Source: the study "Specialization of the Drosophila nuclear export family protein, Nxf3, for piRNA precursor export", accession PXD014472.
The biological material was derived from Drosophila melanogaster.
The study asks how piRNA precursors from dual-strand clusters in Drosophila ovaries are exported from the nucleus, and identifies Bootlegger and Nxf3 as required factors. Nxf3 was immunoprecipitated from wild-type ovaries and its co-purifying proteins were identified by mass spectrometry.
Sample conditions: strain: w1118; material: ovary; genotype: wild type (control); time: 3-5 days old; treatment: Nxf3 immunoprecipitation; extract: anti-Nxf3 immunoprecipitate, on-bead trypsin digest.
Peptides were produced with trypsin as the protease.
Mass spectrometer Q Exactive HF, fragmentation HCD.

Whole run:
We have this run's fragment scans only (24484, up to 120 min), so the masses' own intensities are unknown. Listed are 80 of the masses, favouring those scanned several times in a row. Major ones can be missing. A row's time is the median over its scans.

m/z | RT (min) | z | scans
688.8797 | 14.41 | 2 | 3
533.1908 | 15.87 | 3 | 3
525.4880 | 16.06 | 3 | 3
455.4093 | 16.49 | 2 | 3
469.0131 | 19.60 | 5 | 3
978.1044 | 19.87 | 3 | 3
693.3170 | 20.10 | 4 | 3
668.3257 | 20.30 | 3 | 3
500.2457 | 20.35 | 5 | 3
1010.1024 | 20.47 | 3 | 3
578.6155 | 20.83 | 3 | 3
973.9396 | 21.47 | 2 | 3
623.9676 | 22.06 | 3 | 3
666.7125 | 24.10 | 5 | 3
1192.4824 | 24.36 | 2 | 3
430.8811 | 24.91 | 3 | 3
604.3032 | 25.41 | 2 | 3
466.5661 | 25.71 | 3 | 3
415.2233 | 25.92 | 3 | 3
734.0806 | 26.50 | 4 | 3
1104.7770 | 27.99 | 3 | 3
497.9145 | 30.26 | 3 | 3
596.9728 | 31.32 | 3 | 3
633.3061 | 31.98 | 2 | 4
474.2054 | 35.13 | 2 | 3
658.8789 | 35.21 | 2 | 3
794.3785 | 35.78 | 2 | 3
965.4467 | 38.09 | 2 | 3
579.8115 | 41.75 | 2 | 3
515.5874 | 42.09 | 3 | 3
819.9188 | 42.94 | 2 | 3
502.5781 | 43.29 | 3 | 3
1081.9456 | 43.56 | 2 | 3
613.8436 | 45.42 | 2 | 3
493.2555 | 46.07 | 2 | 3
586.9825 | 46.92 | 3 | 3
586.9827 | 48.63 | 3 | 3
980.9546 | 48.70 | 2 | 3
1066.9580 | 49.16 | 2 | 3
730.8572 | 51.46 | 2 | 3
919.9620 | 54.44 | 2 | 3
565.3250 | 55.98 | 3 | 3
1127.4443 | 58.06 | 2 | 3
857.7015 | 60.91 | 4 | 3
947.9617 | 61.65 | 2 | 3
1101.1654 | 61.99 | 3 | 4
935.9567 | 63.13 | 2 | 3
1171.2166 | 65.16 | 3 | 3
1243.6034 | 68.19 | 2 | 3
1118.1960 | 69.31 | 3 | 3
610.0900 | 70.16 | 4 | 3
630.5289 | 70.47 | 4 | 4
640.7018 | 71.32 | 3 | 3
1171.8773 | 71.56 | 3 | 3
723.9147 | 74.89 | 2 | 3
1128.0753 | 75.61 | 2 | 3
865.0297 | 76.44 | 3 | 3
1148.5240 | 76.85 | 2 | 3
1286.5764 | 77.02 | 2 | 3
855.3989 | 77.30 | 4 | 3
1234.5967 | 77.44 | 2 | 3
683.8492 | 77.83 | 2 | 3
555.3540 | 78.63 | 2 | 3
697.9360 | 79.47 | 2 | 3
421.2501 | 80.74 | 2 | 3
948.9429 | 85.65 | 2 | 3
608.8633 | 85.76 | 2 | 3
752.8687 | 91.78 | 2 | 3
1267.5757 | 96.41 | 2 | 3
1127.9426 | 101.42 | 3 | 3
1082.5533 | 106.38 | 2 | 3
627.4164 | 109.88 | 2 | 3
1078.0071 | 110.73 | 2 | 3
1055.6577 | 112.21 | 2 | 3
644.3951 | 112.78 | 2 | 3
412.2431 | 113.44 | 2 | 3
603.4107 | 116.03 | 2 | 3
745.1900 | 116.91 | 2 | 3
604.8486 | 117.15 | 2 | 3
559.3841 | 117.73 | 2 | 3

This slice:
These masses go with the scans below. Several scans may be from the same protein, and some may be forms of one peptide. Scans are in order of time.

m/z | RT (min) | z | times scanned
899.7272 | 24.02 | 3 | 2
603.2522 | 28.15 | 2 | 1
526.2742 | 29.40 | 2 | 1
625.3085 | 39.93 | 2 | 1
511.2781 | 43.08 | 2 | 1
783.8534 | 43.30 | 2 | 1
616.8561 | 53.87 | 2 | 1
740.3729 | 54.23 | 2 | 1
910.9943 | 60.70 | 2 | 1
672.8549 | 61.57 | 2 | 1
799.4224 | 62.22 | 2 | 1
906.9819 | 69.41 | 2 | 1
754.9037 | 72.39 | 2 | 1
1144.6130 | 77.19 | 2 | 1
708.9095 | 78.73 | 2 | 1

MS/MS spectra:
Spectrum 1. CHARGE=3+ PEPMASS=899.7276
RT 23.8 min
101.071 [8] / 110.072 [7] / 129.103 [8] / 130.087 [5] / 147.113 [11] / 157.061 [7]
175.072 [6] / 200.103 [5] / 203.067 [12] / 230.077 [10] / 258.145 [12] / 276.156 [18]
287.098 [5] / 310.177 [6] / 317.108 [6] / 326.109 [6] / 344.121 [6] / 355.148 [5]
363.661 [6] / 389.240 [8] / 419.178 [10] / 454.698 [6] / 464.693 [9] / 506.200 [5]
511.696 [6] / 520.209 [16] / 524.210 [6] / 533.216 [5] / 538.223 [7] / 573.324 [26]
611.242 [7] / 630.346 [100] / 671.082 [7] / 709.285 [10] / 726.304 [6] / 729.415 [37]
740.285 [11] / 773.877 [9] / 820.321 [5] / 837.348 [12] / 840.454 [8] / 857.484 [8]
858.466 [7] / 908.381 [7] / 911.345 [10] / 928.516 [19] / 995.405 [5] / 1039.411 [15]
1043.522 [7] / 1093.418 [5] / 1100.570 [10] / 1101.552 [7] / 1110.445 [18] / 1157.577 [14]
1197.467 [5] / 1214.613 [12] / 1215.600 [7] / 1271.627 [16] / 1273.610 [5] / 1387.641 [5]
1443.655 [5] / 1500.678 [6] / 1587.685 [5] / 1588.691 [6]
Candidate sequences:
* SDPSHSEGNQASGGN[+0.9840]GGGGDAQVGPSIEK, probability 90%
Source protein: Protein aubergine (aub, O76922)
Peak annotations: 101.071 [Imm-Q] | 110.072 [Imm-H] | 129.103 [y(1)-H2O] | 130.087 [y(1)-NH3] | 147.113 [y(1)] | 175.072 [a(2)] | 200.103 [QA internal] | 203.067 [b(2)] | 230.077 [GGN[+0.9840] internal] | 258.145 [y(2)-H2O] | 276.156 [y(2)] | 287.098 [GGN[+0.9840]G internal] | 317.108 [SGGN[+0.9840] internal] | 389.240 [y(3)] | 506.200 [b(5)-H2O] | 511.696 [b(10)-NH3 2+] | 520.209 [b(10) 2+] | 524.210 [b(5)] | 538.223 [PSHSE internal] | 573.324 [y(5)] | 611.242 [b(6)] | 630.346 [y(6)] | 729.415 [y(7)] | 740.285 [b(7)] | 840.454 [y(8)-NH3] | 857.484 [y(8)] | 911.345 [b(9)] | 928.516 [y(9)] | 1039.411 [b(10)] | 1043.522 [y(10)] | 1093.418 [b(11)-NH3] | 1100.570 [y(11)] | 1110.445 [b(11)] | 1157.577 [y(12)] | 1197.467 [b(12)] | 1214.613 [y(13)] | 1271.627 [y(14)] | 1443.655 [y(16)] | 1500.678 [y(17)]

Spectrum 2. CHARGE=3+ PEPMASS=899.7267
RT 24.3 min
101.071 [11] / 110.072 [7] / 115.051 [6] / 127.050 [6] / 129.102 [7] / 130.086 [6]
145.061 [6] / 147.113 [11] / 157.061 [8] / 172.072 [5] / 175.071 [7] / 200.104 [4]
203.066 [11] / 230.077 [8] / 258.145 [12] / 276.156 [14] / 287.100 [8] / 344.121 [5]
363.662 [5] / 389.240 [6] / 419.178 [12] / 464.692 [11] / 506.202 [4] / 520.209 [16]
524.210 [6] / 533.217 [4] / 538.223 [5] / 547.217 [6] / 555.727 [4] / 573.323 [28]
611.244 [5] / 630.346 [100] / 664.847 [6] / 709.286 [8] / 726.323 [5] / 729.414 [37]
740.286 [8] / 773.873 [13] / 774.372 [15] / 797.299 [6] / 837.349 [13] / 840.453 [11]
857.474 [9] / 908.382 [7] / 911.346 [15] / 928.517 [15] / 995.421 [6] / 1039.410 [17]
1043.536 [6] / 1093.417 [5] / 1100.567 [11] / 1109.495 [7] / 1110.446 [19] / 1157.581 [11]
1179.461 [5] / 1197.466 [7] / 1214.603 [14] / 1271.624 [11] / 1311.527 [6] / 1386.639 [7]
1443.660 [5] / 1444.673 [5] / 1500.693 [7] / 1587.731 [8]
Same precursor as scan 1. The peaks in common include scan 1's y(9), y(10), y(11), y(12), y(13), y(14), y(16) and y(17).
Candidate sequences:
* SDPSHSEGNQASGGN[+0.9840]GGGGDAQVGPSIEK, probability 90%
Source protein: Protein aubergine (aub, O76922)
Peak annotations: 101.071 [Imm-Q] | 110.072 [Imm-H] | 115.051 [GG internal] | 127.050 [SG-H2O internal] | 129.102 [y(1)-H2O] | 130.086 [y(1)-NH3] | 145.061 [SG internal] | 147.113 [y(1)] | 172.072 [GN internal] | 175.071 [a(2)] | 200.104 [QA internal] | 203.066 [b(2)] | 230.077 [GGN[+0.9840] internal] | 258.145 [y(2)-H2O] | 276.156 [y(2)] | 287.100 [GGN[+0.9840]G internal] | 389.240 [y(3)] | 506.202 [b(5)-H2O] | 520.209 [b(10) 2+] | 524.210 [b(5)] | 538.223 [PSHSE internal] | 547.217 [b(11)-NH3 2+] | 555.727 [b(11) 2+] | 573.323 [y(5)] | 611.244 [b(6)] | 630.346 [y(6)] | 729.414 [y(7)] | 740.286 [b(7)] | 797.299 [b(8)] | 840.453 [y(8)-NH3] | 857.474 [y(8)] | 911.346 [b(9)] | 928.517 [y(9)] | 1039.410 [b(10)] | 1043.536 [y(10)] | 1093.417 [b(11)-NH3] | 1100.567 [y(11)] | 1110.446 [b(11)] | 1157.581 [y(12)] | 1179.461 [b(12)-H2O] | 1197.466 [b(12)] | 1214.603 [y(13)] | 1271.624 [y(14)] | 1311.527 [b(14)] | 1386.639 [y(15)] | 1443.660 [y(16)] | 1444.673 [y(16) 13C] | 1500.693 [y(17)] | 1587.731 [y(18)]

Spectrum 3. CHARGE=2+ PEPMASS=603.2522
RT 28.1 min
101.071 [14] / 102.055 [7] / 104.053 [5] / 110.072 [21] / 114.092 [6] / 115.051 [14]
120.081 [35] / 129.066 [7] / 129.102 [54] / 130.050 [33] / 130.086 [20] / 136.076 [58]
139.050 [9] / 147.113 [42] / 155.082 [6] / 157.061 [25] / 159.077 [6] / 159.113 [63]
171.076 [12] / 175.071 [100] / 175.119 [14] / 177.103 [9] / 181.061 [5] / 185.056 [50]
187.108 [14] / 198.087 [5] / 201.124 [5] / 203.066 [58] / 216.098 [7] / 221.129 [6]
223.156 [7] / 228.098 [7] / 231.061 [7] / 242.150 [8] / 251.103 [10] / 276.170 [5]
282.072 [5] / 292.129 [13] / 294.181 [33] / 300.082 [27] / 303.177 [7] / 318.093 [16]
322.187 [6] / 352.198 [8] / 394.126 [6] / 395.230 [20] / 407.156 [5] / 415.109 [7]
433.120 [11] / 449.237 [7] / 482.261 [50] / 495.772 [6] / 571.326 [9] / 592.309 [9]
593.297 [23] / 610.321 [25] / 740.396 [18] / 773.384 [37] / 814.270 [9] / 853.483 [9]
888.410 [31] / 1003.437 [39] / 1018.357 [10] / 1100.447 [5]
Candidate sequences:
* DSDDYQSTFK, probability 99%
Source protein: Protein aubergine (aub, O76922)
Peak annotations: 101.071 [Imm-Q] | 120.081 [Imm-F] | 129.102 [y(1)-H2O] | 130.086 [y(1)-NH3] | 136.076 [Imm-Y] | 147.113 [y(1)] | 175.071 [a(2)] | 185.056 [b(2)-H2O] | 198.087 [QS-H2O internal] | 203.066 [b(2)] | 216.098 [QS internal] | 231.061 [DD internal] | 276.170 [y(2)-H2O] | 292.129 [YQ internal] | 294.181 [y(2)] | 300.082 [b(3)-H2O] | 318.093 [b(3)] | 394.126 [DDY internal] | 395.230 [y(3)] | 407.156 [DYQ internal] | 415.109 [b(4)-H2O] | 433.120 [b(4)] | 482.261 [y(4)] | 592.309 [y(5)-H2O] | 593.297 [y(5)-NH3] | 610.321 [y(5)] | 773.384 [y(6)] | 888.410 [y(7)] | 1003.437 [y(8)]

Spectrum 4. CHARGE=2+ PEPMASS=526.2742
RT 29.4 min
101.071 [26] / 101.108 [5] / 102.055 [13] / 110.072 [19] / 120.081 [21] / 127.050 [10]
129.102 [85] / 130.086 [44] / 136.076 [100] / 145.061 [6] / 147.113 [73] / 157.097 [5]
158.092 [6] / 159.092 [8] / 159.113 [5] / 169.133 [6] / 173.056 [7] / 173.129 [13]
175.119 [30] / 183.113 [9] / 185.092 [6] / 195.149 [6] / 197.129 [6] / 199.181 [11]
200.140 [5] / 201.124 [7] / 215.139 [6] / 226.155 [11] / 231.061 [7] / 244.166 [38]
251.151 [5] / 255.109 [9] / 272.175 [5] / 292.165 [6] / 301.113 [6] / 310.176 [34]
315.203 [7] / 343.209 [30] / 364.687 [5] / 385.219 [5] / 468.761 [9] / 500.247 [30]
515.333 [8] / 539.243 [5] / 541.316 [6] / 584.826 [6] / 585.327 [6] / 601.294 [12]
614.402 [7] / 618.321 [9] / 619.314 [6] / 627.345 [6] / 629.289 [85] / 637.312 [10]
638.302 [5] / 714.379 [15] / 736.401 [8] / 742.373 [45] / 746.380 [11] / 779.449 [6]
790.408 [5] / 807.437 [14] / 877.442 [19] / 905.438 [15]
Candidate sequences:
* DRLDEIYK, probability 99%
Source protein: Protein aubergine (aub, O76922)
Peak annotations: 101.108 [Imm-K] | 102.055 [Imm-E] | 129.102 [y(1)-H2O] | 130.086 [y(1)-NH3] | 136.076 [Imm-Y] | 147.113 [y(1)] | 255.109 [b(2)-NH3] | 292.165 [y(2)-H2O] | 310.176 [y(2)] | 385.219 [b(3)] | 468.761 [y(7) 2+] | 500.247 [b(4)] | 601.294 [a(5)] | 629.289 [b(5)] | 714.379 [a(6)] | 742.373 [b(6)] | 877.442 [a(7)] | 905.438 [b(7)]

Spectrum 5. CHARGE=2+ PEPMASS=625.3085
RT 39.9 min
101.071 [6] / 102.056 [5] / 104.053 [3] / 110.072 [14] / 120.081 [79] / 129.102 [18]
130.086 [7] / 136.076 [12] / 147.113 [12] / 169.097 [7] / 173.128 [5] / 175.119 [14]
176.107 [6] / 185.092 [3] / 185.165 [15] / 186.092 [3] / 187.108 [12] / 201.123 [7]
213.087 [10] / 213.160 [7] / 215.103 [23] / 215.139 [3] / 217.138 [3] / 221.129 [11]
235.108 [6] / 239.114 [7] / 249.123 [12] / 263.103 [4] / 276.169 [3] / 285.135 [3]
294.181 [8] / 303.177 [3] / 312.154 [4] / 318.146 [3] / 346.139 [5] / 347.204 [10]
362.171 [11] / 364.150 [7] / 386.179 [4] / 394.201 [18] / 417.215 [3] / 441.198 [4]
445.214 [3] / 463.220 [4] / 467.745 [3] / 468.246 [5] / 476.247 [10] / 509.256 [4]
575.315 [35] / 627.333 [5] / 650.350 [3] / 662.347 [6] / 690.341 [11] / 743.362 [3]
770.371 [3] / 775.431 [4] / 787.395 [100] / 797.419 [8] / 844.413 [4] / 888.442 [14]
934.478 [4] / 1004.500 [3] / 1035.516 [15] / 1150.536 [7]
Candidate sequences:
* VDFTPDVEATR, probability 99%
Source protein: Protein aubergine (aub, O76922)
Peak annotations: 102.056 [Imm-E] | 120.081 [Imm-F] | 175.119 [y(1)] | 185.092 [PD-CO internal] | 187.108 [a(2)] | 213.087 [PD internal] | 215.103 [b(2)] | 221.129 [FT-CO internal] | 235.108 [DF-CO internal] | 249.123 [FT internal] | 263.103 [DF internal] | 276.169 [y(2)] | 312.154 [PDV internal] | 346.139 [DFT-H2O internal] | 347.204 [y(3)] | 362.171 [b(3)] | 364.150 [DFT internal] | 394.201 [y(7) 2+] | 441.198 [PDVE internal] | 463.220 [b(4)] | 476.247 [y(4)] | 509.256 [y(9)-H2O 2+] | 575.315 [y(5)] | 690.341 [y(6)] | 770.371 [y(7)-NH3] | 787.395 [y(7)] | 888.442 [y(8)] | 1035.516 [y(9)] | 1150.536 [y(10)]

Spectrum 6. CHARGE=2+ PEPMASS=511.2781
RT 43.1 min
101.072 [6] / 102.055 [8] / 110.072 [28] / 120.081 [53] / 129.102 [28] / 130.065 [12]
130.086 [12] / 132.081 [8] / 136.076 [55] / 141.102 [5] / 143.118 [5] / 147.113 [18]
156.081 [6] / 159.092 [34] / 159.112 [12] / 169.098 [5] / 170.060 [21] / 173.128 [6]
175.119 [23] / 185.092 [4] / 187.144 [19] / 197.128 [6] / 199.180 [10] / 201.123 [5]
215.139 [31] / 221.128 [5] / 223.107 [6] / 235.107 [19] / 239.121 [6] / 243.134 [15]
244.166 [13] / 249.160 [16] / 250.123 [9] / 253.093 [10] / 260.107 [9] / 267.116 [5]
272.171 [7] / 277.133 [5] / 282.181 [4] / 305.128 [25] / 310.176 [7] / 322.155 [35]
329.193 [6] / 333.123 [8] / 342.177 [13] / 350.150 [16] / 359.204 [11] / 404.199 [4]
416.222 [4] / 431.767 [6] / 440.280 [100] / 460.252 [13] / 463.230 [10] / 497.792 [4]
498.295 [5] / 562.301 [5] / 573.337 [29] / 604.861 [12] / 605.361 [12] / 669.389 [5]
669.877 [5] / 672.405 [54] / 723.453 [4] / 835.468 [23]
Candidate sequences:
* WYVITPSR, probability 99%
Source protein: Protein aubergine (aub, O76922)
Peak annotations: 136.076 [Imm-Y] | 159.092 [Imm-W] | 175.119 [y(1)] | 322.155 [a(2)] | 342.177 [y(3)-NH3] | 350.150 [b(2)] | 359.204 [y(3)] | 460.252 [y(4)] | 562.301 [b(4)] | 573.337 [y(5)] | 672.405 [y(6)] | 835.468 [y(7)]

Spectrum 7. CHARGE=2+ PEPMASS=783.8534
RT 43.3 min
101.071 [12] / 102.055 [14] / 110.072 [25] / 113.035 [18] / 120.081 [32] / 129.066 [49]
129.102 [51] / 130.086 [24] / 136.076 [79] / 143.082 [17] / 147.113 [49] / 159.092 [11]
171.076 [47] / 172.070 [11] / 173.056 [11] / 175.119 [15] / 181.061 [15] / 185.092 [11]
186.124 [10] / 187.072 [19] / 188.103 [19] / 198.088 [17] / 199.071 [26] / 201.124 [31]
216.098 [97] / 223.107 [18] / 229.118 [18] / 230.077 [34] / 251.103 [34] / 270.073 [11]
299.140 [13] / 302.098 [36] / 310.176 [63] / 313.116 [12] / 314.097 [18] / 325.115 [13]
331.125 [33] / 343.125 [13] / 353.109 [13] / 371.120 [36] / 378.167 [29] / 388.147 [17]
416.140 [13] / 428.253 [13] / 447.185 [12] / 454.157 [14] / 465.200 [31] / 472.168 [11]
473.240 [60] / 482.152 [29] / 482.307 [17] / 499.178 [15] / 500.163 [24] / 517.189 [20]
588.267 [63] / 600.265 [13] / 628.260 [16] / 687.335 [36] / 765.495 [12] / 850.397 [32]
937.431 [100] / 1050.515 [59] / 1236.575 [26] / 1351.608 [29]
Candidate sequences:
* TNDGEISYVDYYK, probability 99%
Source protein: Protein aubergine (aub, O76922)
Peak annotations: 102.055 [Imm-E] | 129.102 [y(1)-H2O] | 130.086 [y(1)-NH3] | 136.076 [Imm-Y] | 147.113 [y(1)] | 173.056 [DG internal] | 187.072 [GE internal] | 188.103 [a(2)] | 198.088 [b(2)-H2O] | 199.071 [b(2)-NH3] | 201.124 [IS internal] | 216.098 [b(2)] | 223.107 [SY-CO internal] | 230.077 [ND internal] | 251.103 [SY internal] | 302.098 [DGE internal] | 310.176 [y(2)] | 313.116 [b(3)-H2O] | 314.097 [b(3)-NH3] | 331.125 [b(3)] | 371.120 [b(4)-NH3] | 378.167 [YVD internal] | 388.147 [b(4)] | 416.140 [NDGE internal] | 465.200 [SYVD internal] | 473.240 [y(3)] | 499.178 [b(5)-H2O] | 500.163 [b(5)-NH3] | 517.189 [b(5)] | 588.267 [y(4)] | 687.335 [y(5)] | 850.397 [y(6)] | 937.431 [y(7)] | 1050.515 [y(8)] | 1236.575 [y(10)] | 1351.608 [y(11)]

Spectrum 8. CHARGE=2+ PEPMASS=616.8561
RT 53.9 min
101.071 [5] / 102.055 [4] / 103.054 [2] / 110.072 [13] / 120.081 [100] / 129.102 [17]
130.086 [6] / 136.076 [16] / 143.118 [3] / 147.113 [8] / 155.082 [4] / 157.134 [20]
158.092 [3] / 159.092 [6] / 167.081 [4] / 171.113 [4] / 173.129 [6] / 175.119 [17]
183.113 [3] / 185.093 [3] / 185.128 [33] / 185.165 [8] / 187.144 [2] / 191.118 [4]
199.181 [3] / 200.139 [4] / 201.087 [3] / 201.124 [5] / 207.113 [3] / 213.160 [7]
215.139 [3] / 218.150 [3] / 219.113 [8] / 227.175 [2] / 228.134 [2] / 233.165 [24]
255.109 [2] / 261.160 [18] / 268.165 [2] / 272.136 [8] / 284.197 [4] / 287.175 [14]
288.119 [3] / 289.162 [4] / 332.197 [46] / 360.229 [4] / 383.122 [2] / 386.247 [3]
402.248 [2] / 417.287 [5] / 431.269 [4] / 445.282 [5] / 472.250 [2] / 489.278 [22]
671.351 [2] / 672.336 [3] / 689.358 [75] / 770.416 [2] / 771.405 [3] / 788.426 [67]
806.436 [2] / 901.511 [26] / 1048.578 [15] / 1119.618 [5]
Candidate sequences:
* LAFLVAESINR, probability 99%
Source protein: Protein aubergine (aub, O76922)
Peak annotations: 102.055 [Imm-E] | 120.081 [Imm-F] | 143.118 [VA-CO internal] | 157.134 [a(2)] | 158.092 [y(1)-NH3] | 171.113 [VA internal] | 173.129 [SI-CO internal] | 175.119 [y(1)] | 183.113 [SI-H2O internal] | 185.128 [b(2)] | 185.165 [LV-CO internal] | 191.118 [AF-CO internal] | 200.139 [IN-CO internal] | 201.087 [AE internal] | 201.124 [SI internal] | 213.160 [LV internal] | 219.113 [AF internal] | 228.134 [IN internal] | 233.165 [FL-CO internal] | 261.160 [FL internal] | 272.136 [y(2)-NH3] | 284.197 [LVA internal] | 288.119 [AES internal] | 289.162 [y(2)] | 332.197 [b(3)] | 360.229 [FLV internal] | 402.248 [y(3)] | 417.287 [a(4)] | 431.269 [AFLV internal] | 445.282 [b(4)] | 472.250 [y(4)-NH3] | 489.278 [y(4)] | 671.351 [y(6)-H2O] | 672.336 [y(6)-NH3] | 689.358 [y(6)] | 770.416 [y(7)-H2O] | 771.405 [y(7)-NH3] | 788.426 [y(7)] | 901.511 [y(8)] | 1048.578 [y(9)] | 1119.618 [y(10)]

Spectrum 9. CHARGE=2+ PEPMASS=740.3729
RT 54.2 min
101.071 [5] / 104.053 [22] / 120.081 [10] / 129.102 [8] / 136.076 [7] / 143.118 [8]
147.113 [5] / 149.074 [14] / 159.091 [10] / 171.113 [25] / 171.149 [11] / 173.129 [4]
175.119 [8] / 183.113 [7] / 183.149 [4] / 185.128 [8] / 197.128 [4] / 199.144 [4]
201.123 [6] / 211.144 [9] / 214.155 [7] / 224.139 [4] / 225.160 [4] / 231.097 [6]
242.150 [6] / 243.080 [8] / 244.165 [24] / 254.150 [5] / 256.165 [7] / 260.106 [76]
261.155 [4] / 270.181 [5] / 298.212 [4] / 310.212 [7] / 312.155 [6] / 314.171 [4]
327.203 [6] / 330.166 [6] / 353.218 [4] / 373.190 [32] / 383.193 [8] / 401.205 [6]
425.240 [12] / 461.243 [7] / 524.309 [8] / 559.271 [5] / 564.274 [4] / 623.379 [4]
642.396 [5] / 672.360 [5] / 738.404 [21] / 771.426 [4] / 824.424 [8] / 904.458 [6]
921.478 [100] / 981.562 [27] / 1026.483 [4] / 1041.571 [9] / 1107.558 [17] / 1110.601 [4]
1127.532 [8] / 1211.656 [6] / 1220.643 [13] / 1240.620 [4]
Candidate sequences:
* MQLWPGYQTSIR, probability 90%
Source protein: Protein aubergine (aub, O76922)
Peak annotations: 101.071 [Imm-Q] | 104.053 [Imm-M] | 136.076 [Imm-Y] | 159.091 [Imm-W] | 173.129 [SI-CO internal] | 175.119 [y(1)] | 183.113 [SI-H2O internal] | 201.123 [SI internal] | 214.155 [QL-CO internal] | 242.150 [QL internal] | 243.080 [b(2)-NH3] | 260.106 [b(2)] | 373.190 [b(3)] | 461.243 [y(8) 2+] | 559.271 [b(4)] | 824.424 [y(7)] | 904.458 [y(8)-NH3] | 921.478 [y(8)] | 1107.558 [y(9)] | 1220.643 [y(10)]
Likely co-fragmented peptide: VAVTEPLVDVVDPK, charge 2, m/z 740.92; its peaks: 147.113 [y(1)] | 171.113 [b(2)] | 244.165 [y(2)] | 270.181 [b(3)] | 672.360 [y(6)] | 771.426 [y(7)] | 981.562 [y(9)] | 1110.601 [y(10)] | 1211.656 [y(11)]

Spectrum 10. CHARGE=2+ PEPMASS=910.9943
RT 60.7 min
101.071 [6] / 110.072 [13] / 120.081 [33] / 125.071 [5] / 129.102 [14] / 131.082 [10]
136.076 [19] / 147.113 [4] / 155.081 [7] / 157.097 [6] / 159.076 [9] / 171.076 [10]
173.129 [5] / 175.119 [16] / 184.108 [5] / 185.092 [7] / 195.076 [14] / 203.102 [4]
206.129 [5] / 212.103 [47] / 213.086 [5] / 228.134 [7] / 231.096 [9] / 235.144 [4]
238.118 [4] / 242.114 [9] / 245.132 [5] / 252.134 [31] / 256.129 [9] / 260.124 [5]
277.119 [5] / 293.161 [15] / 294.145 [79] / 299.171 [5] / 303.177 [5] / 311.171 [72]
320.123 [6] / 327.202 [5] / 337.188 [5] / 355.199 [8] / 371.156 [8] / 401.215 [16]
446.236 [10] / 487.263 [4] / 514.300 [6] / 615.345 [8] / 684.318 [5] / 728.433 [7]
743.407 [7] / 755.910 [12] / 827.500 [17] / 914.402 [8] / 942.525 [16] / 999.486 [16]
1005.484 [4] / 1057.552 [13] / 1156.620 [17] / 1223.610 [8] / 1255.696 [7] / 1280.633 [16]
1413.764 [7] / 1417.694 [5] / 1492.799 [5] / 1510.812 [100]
Candidate sequences:
* NPVPGTVVDDVITLPER, probability 99%
Source protein: Protein aubergine (aub, O76922)
Peak annotations: 131.082 [GT-CO internal] | 155.081 [PG internal] | 159.076 [GT internal] | 175.119 [y(1)] | 184.108 [a(2)] | 195.076 [b(2)-NH3] | 212.103 [b(2)] | 238.118 [PGT-H2O internal] | 256.129 [PGT internal] | 293.161 [b(3)-H2O] | 294.145 [b(3)-NH3] | 311.171 [b(3)] | 355.199 [VPGT internal] | 401.215 [y(3)] | 514.300 [y(4)] | 615.345 [y(5)] | 728.433 [y(6)] | 755.910 [y(14) 2+] | 827.500 [y(7)] | 942.525 [y(8)] | 1057.552 [y(9)] | 1156.620 [y(10)] | 1255.696 [y(11)] | 1413.764 [y(13)] | 1492.799 [y(14)-H2O] | 1510.812 [y(14)]

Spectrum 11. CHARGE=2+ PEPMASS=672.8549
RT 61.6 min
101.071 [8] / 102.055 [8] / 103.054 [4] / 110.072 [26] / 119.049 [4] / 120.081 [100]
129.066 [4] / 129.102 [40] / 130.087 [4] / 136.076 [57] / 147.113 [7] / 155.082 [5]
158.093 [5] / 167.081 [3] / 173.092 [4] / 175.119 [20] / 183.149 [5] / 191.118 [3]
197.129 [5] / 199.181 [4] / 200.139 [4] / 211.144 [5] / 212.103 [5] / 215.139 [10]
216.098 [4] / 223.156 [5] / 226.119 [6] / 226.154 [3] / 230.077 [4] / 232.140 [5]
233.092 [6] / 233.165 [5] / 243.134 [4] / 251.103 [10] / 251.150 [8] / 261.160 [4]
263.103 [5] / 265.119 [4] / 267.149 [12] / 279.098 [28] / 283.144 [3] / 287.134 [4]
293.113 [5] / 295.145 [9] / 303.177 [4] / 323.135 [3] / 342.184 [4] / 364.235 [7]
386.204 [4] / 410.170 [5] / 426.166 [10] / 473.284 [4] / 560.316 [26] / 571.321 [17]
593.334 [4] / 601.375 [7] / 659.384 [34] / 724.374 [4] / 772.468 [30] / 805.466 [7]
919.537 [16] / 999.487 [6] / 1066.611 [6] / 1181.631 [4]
Candidate sequences:
* YDFFLVSQAVR, probability 99%
Source protein: Protein aubergine (aub, O76922)
Peak annotations: 101.071 [Imm-Q] | 120.081 [Imm-F] | 136.076 [Imm-Y] | 158.093 [y(1)-NH3] | 175.119 [y(1)] | 216.098 [SQ internal] | 233.165 [FL-CO internal] | 251.103 [a(2)] | 261.160 [FL internal] | 263.103 [DF internal] | 267.149 [FF-CO internal] | 279.098 [b(2)] | 287.134 [SQA internal] | 295.145 [FF internal] | 386.204 [VSQA internal] | 410.170 [DFF internal] | 426.166 [b(3)] | 473.284 [y(4)] | 560.316 [y(5)] | 659.384 [y(6)] | 772.468 [y(7)] | 919.537 [y(8)] | 1066.611 [y(9)] | 1181.631 [y(10)]

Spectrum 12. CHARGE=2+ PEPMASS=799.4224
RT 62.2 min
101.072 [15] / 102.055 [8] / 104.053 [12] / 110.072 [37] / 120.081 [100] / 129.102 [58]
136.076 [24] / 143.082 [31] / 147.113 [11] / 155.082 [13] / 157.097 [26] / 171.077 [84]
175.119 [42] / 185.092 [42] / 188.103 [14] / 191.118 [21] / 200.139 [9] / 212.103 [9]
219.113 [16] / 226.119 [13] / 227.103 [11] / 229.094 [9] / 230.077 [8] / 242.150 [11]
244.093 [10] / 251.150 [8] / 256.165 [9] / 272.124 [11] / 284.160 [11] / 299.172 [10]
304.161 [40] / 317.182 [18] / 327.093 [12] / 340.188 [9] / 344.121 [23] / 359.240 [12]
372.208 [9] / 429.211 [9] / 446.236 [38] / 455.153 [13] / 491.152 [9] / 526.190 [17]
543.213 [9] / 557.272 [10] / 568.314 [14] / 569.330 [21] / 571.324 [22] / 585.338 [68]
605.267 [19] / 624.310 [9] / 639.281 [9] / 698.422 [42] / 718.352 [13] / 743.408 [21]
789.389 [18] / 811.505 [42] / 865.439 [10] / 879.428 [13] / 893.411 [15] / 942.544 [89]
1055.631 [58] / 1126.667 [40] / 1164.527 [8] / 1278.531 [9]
Candidate sequences:
* GGNDQAIMIIPELAR, probability 99%
Source protein: Protein aubergine (aub, O76922)
Peak annotations: 101.072 [Imm-Q] | 102.055 [Imm-E] | 104.053 [Imm-M] | 175.119 [y(1)] | 229.094 [b(3)] | 327.093 [b(4)-NH3] | 340.188 [IPE internal] | 344.121 [b(4)] | 359.240 [y(3)] | 455.153 [b(5)-NH3] | 526.190 [b(6)-NH3] | 543.213 [b(6)] | 568.314 [y(5)-NH3] | 585.338 [y(5)] | 698.422 [y(6)] | 811.505 [y(7)] | 942.544 [y(8)] | 1055.631 [y(9)] | 1126.667 [y(10)]

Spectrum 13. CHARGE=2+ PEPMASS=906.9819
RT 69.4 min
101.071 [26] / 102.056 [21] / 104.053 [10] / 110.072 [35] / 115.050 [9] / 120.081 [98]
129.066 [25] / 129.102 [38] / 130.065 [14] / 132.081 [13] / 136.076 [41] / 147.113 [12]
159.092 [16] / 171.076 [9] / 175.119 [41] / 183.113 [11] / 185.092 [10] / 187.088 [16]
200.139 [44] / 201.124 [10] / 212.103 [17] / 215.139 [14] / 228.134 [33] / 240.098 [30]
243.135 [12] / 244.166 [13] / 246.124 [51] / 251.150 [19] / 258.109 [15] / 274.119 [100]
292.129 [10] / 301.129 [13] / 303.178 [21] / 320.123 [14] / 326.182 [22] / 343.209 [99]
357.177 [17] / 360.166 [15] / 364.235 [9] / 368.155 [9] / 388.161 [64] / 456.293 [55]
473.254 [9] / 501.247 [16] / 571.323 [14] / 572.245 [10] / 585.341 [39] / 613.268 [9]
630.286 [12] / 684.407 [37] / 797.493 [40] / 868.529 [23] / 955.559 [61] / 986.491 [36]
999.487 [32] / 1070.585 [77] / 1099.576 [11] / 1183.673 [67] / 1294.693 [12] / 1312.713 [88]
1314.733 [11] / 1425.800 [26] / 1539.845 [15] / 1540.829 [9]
Candidate sequences:
* SWNIELDSALVEIPAR, probability 99%
Source protein: Protein aubergine (aub, O76922)
Peak annotations: 102.056 [Imm-E] | 159.092 [Imm-W] | 175.119 [y(1)] | 200.139 [NI-CO internal] | 215.139 [IE-CO internal] | 228.134 [NI internal] | 243.135 [IE internal] | 246.124 [a(2)] | 274.119 [b(2)] | 301.129 [WN internal] | 326.182 [y(3)-NH3] | 343.209 [y(3)] | 357.177 [NIE internal] | 360.166 [a(3)] | 388.161 [b(3)] | 456.293 [y(4)] | 473.254 [a(4)] | 501.247 [b(4)] | 585.341 [y(5)] | 613.268 [b(5)-NH3] | 630.286 [b(5)] | 684.407 [y(6)] | 797.493 [y(7)] | 868.529 [y(8)] | 955.559 [y(9)] | 1070.585 [y(10)] | 1183.673 [y(11)] | 1294.693 [y(12)-H2O] | 1312.713 [y(12)] | 1425.800 [y(13)] | 1539.845 [y(14)]

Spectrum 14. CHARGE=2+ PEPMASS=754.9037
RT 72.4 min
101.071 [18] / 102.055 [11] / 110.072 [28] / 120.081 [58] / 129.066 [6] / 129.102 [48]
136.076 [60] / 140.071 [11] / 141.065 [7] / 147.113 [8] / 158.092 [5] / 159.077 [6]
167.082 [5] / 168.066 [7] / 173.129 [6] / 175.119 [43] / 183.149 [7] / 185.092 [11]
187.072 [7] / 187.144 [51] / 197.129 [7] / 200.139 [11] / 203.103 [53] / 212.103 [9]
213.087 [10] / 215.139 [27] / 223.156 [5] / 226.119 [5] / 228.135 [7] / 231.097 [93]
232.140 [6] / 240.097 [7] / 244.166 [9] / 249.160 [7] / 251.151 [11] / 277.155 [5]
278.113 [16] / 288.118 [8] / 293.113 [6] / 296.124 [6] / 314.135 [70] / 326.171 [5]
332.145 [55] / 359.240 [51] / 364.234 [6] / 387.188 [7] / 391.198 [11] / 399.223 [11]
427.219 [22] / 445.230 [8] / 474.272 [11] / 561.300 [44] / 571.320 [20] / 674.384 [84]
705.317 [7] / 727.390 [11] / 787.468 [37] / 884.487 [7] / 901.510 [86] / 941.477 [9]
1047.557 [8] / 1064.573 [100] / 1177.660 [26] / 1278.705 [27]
Candidate sequences:
* TETLYNILSDAIR, probability 99%
Source protein: Protein aubergine (aub, O76922)
Peak annotations: 102.055 [Imm-E] | 136.076 [Imm-Y] | 158.092 [y(1)-NH3] | 159.077 [DA-CO internal] | 175.119 [y(1)] | 187.072 [DA internal] | 187.144 [TL-CO internal] | 197.129 [TL-H2O internal] | 200.139 [NI-CO internal] | 203.103 [a(2)] | 213.087 [b(2)-H2O] | 215.139 [TL internal] | 228.135 [NI internal] | 231.097 [b(2)] | 249.160 [LY-CO internal] | 277.155 [LY internal] | 278.113 [YN internal] | 314.135 [b(3)-H2O] | 332.145 [b(3)] | 359.240 [y(3)] | 387.188 [LSDA internal] | 391.198 [LYN internal] | 427.219 [b(4)-H2O] | 445.230 [b(4)] | 474.272 [y(4)] | 561.300 [y(5)] | 674.384 [y(6)] | 787.468 [y(7)] | 884.487 [y(8)-NH3] | 901.510 [y(8)] | 1047.557 [y(9)-NH3] | 1064.573 [y(9)] | 1177.660 [y(10)] | 1278.705 [y(11)]

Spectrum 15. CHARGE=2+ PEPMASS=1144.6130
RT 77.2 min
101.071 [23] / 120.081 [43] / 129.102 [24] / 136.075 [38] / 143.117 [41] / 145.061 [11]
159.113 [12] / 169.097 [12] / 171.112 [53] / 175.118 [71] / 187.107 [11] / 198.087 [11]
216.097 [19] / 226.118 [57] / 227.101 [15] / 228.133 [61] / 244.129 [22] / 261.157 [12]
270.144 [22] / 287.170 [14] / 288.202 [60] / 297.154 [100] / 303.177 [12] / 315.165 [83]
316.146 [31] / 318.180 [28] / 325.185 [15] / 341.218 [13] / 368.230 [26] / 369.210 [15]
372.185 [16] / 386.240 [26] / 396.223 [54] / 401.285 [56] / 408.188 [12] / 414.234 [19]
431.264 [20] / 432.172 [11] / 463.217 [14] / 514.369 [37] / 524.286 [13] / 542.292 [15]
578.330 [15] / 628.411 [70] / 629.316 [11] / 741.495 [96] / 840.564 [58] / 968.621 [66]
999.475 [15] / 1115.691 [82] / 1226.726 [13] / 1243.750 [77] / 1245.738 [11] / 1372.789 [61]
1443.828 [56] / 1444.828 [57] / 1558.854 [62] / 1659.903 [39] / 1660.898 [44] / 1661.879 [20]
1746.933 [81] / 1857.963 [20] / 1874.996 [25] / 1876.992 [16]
Candidate sequences:
* AVGSVQSTDAEQFQVLNLILR, probability 99%
Source protein: Protein aubergine (aub, O76922)
Peak annotations: 101.071 [Imm-Q] | 120.081 [Imm-F] | 143.117 [a(2)] | 145.061 [GS internal] | 159.113 [SV-CO internal] | 169.097 [SV-H2O internal] | 171.112 [b(2)] | 175.118 [y(1)] | 187.107 [SV internal] | 198.087 [QS-H2O internal] | 216.097 [QS internal] | 226.118 [VGS-H2O internal] | 228.133 [b(3)] | 244.129 [VGS internal] | 287.170 [a(4)] | 288.202 [y(2)] | 297.154 [b(4)-H2O] | 315.165 [b(4)] | 341.218 [QVL internal] | 372.185 [GSVQ internal] | 386.240 [a(5)] | 396.223 [b(5)-H2O] | 401.285 [y(3)] | 414.234 [b(5)] | 432.172 [QSTD internal] | 514.369 [y(4)] | 524.286 [b(6)-H2O] | 542.292 [b(6)] | 628.411 [y(5)] | 741.495 [y(6)] | 840.564 [y(7)] | 968.621 [y(8)] | 1115.691 [y(9)] | 1226.726 [y(10)-NH3] | 1243.750 [y(10)] | 1372.789 [y(11)] | 1443.828 [y(12)] | 1444.828 [y(12) 13C] | 1558.854 [y(13)] | 1659.903 [y(14)] | 1660.898 [y(14) 13C] | 1746.933 [y(15)] | 1857.963 [y(16)-NH3] | 1874.996 [y(16)]

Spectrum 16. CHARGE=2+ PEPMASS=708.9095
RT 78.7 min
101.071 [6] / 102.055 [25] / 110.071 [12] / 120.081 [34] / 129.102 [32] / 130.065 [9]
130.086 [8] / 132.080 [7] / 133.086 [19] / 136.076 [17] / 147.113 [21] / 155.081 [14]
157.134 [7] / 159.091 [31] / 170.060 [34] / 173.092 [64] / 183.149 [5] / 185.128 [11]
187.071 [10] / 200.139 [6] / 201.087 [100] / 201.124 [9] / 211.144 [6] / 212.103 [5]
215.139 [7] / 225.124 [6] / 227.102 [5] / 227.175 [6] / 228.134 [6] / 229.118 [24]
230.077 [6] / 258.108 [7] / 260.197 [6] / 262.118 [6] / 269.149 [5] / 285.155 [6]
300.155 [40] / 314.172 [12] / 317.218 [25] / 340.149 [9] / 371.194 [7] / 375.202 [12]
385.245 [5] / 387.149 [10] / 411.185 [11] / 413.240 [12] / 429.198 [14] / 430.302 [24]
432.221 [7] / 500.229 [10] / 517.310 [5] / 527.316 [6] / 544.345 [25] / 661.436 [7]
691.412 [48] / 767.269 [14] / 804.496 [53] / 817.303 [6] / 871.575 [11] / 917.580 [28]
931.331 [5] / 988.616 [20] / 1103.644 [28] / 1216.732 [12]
Candidate sequences:
* AELDALLFNLGIK, probability 99%
Source protein: PTB domain-containing adapter protein ced-6 (ced-6, Q7JUY7)
Peak annotations: 102.055 [Imm-E] | 120.081 [Imm-F] | 129.102 [y(1)-H2O] | 130.086 [y(1)-NH3] | 147.113 [y(1)] | 157.134 [AL-CO internal] | 173.092 [a(2)] | 185.128 [AL internal] | 187.071 [DA internal] | 200.139 [NL-CO internal] | 201.087 [b(2)] | 201.124 [LD-CO internal] | 227.175 [LL internal] | 228.134 [NL internal] | 229.118 [LD internal] | 260.197 [y(2)] | 262.118 [FN internal] | 285.155 [NLG internal] | 300.155 [LDA internal] | 314.172 [b(3)] | 317.218 [y(3)] | 375.202 [LFN internal] | 411.185 [b(4)-H2O] | 413.240 [LDAL internal] | 429.198 [b(4)] | 430.302 [y(4)] | 432.221 [FNLG internal] | 527.316 [y(5)-NH3] | 544.345 [y(5)] | 691.412 [y(6)] | 804.496 [y(7)] | 917.580 [y(8)] | 988.616 [y(9)] | 1103.644 [y(10)] | 1216.732 [y(11)]

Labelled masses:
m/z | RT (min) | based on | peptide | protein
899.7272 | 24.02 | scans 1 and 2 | SDPSHSEGNQASGGN[+0.9840]GGGGDAQVGPSIEK | aub
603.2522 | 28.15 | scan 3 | DSDDYQSTFK | aub
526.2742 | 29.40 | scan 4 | DRLDEIYK | aub
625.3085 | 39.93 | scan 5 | VDFTPDVEATR | aub
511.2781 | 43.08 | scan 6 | WYVITPSR | aub
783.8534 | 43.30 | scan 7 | TNDGEISYVDYYK | aub
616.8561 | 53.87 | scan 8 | LAFLVAESINR | aub
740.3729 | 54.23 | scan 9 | MQLWPGYQTSIR | aub
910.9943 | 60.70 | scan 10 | NPVPGTVVDDVITLPER | aub
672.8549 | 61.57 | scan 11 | YDFFLVSQAVR | aub
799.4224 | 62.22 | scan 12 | GGNDQAIMIIPELAR | aub
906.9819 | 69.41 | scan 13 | SWNIELDSALVEIPAR | aub
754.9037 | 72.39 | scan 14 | TETLYNILSDAIR | aub
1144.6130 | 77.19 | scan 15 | AVGSVQSTDAEQFQVLNLILR | aub
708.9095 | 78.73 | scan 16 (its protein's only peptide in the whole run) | AELDALLFNLGIK | ced-6 (rests on one peptide)

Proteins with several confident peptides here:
- Scans 1, 2, 3, 4, 5, 6, 7, 8, 9, 10, 11, 12, 13, 14 and 15: 14 peptides of Protein aubergine (aub, O76922). These scans cover residues 36-64, 133-143, 200-220, 249-260, 279-301, 335-347, 373-387, 439-454, 495-502, 727-734, 763-790 and 843-853 of its 866 residues.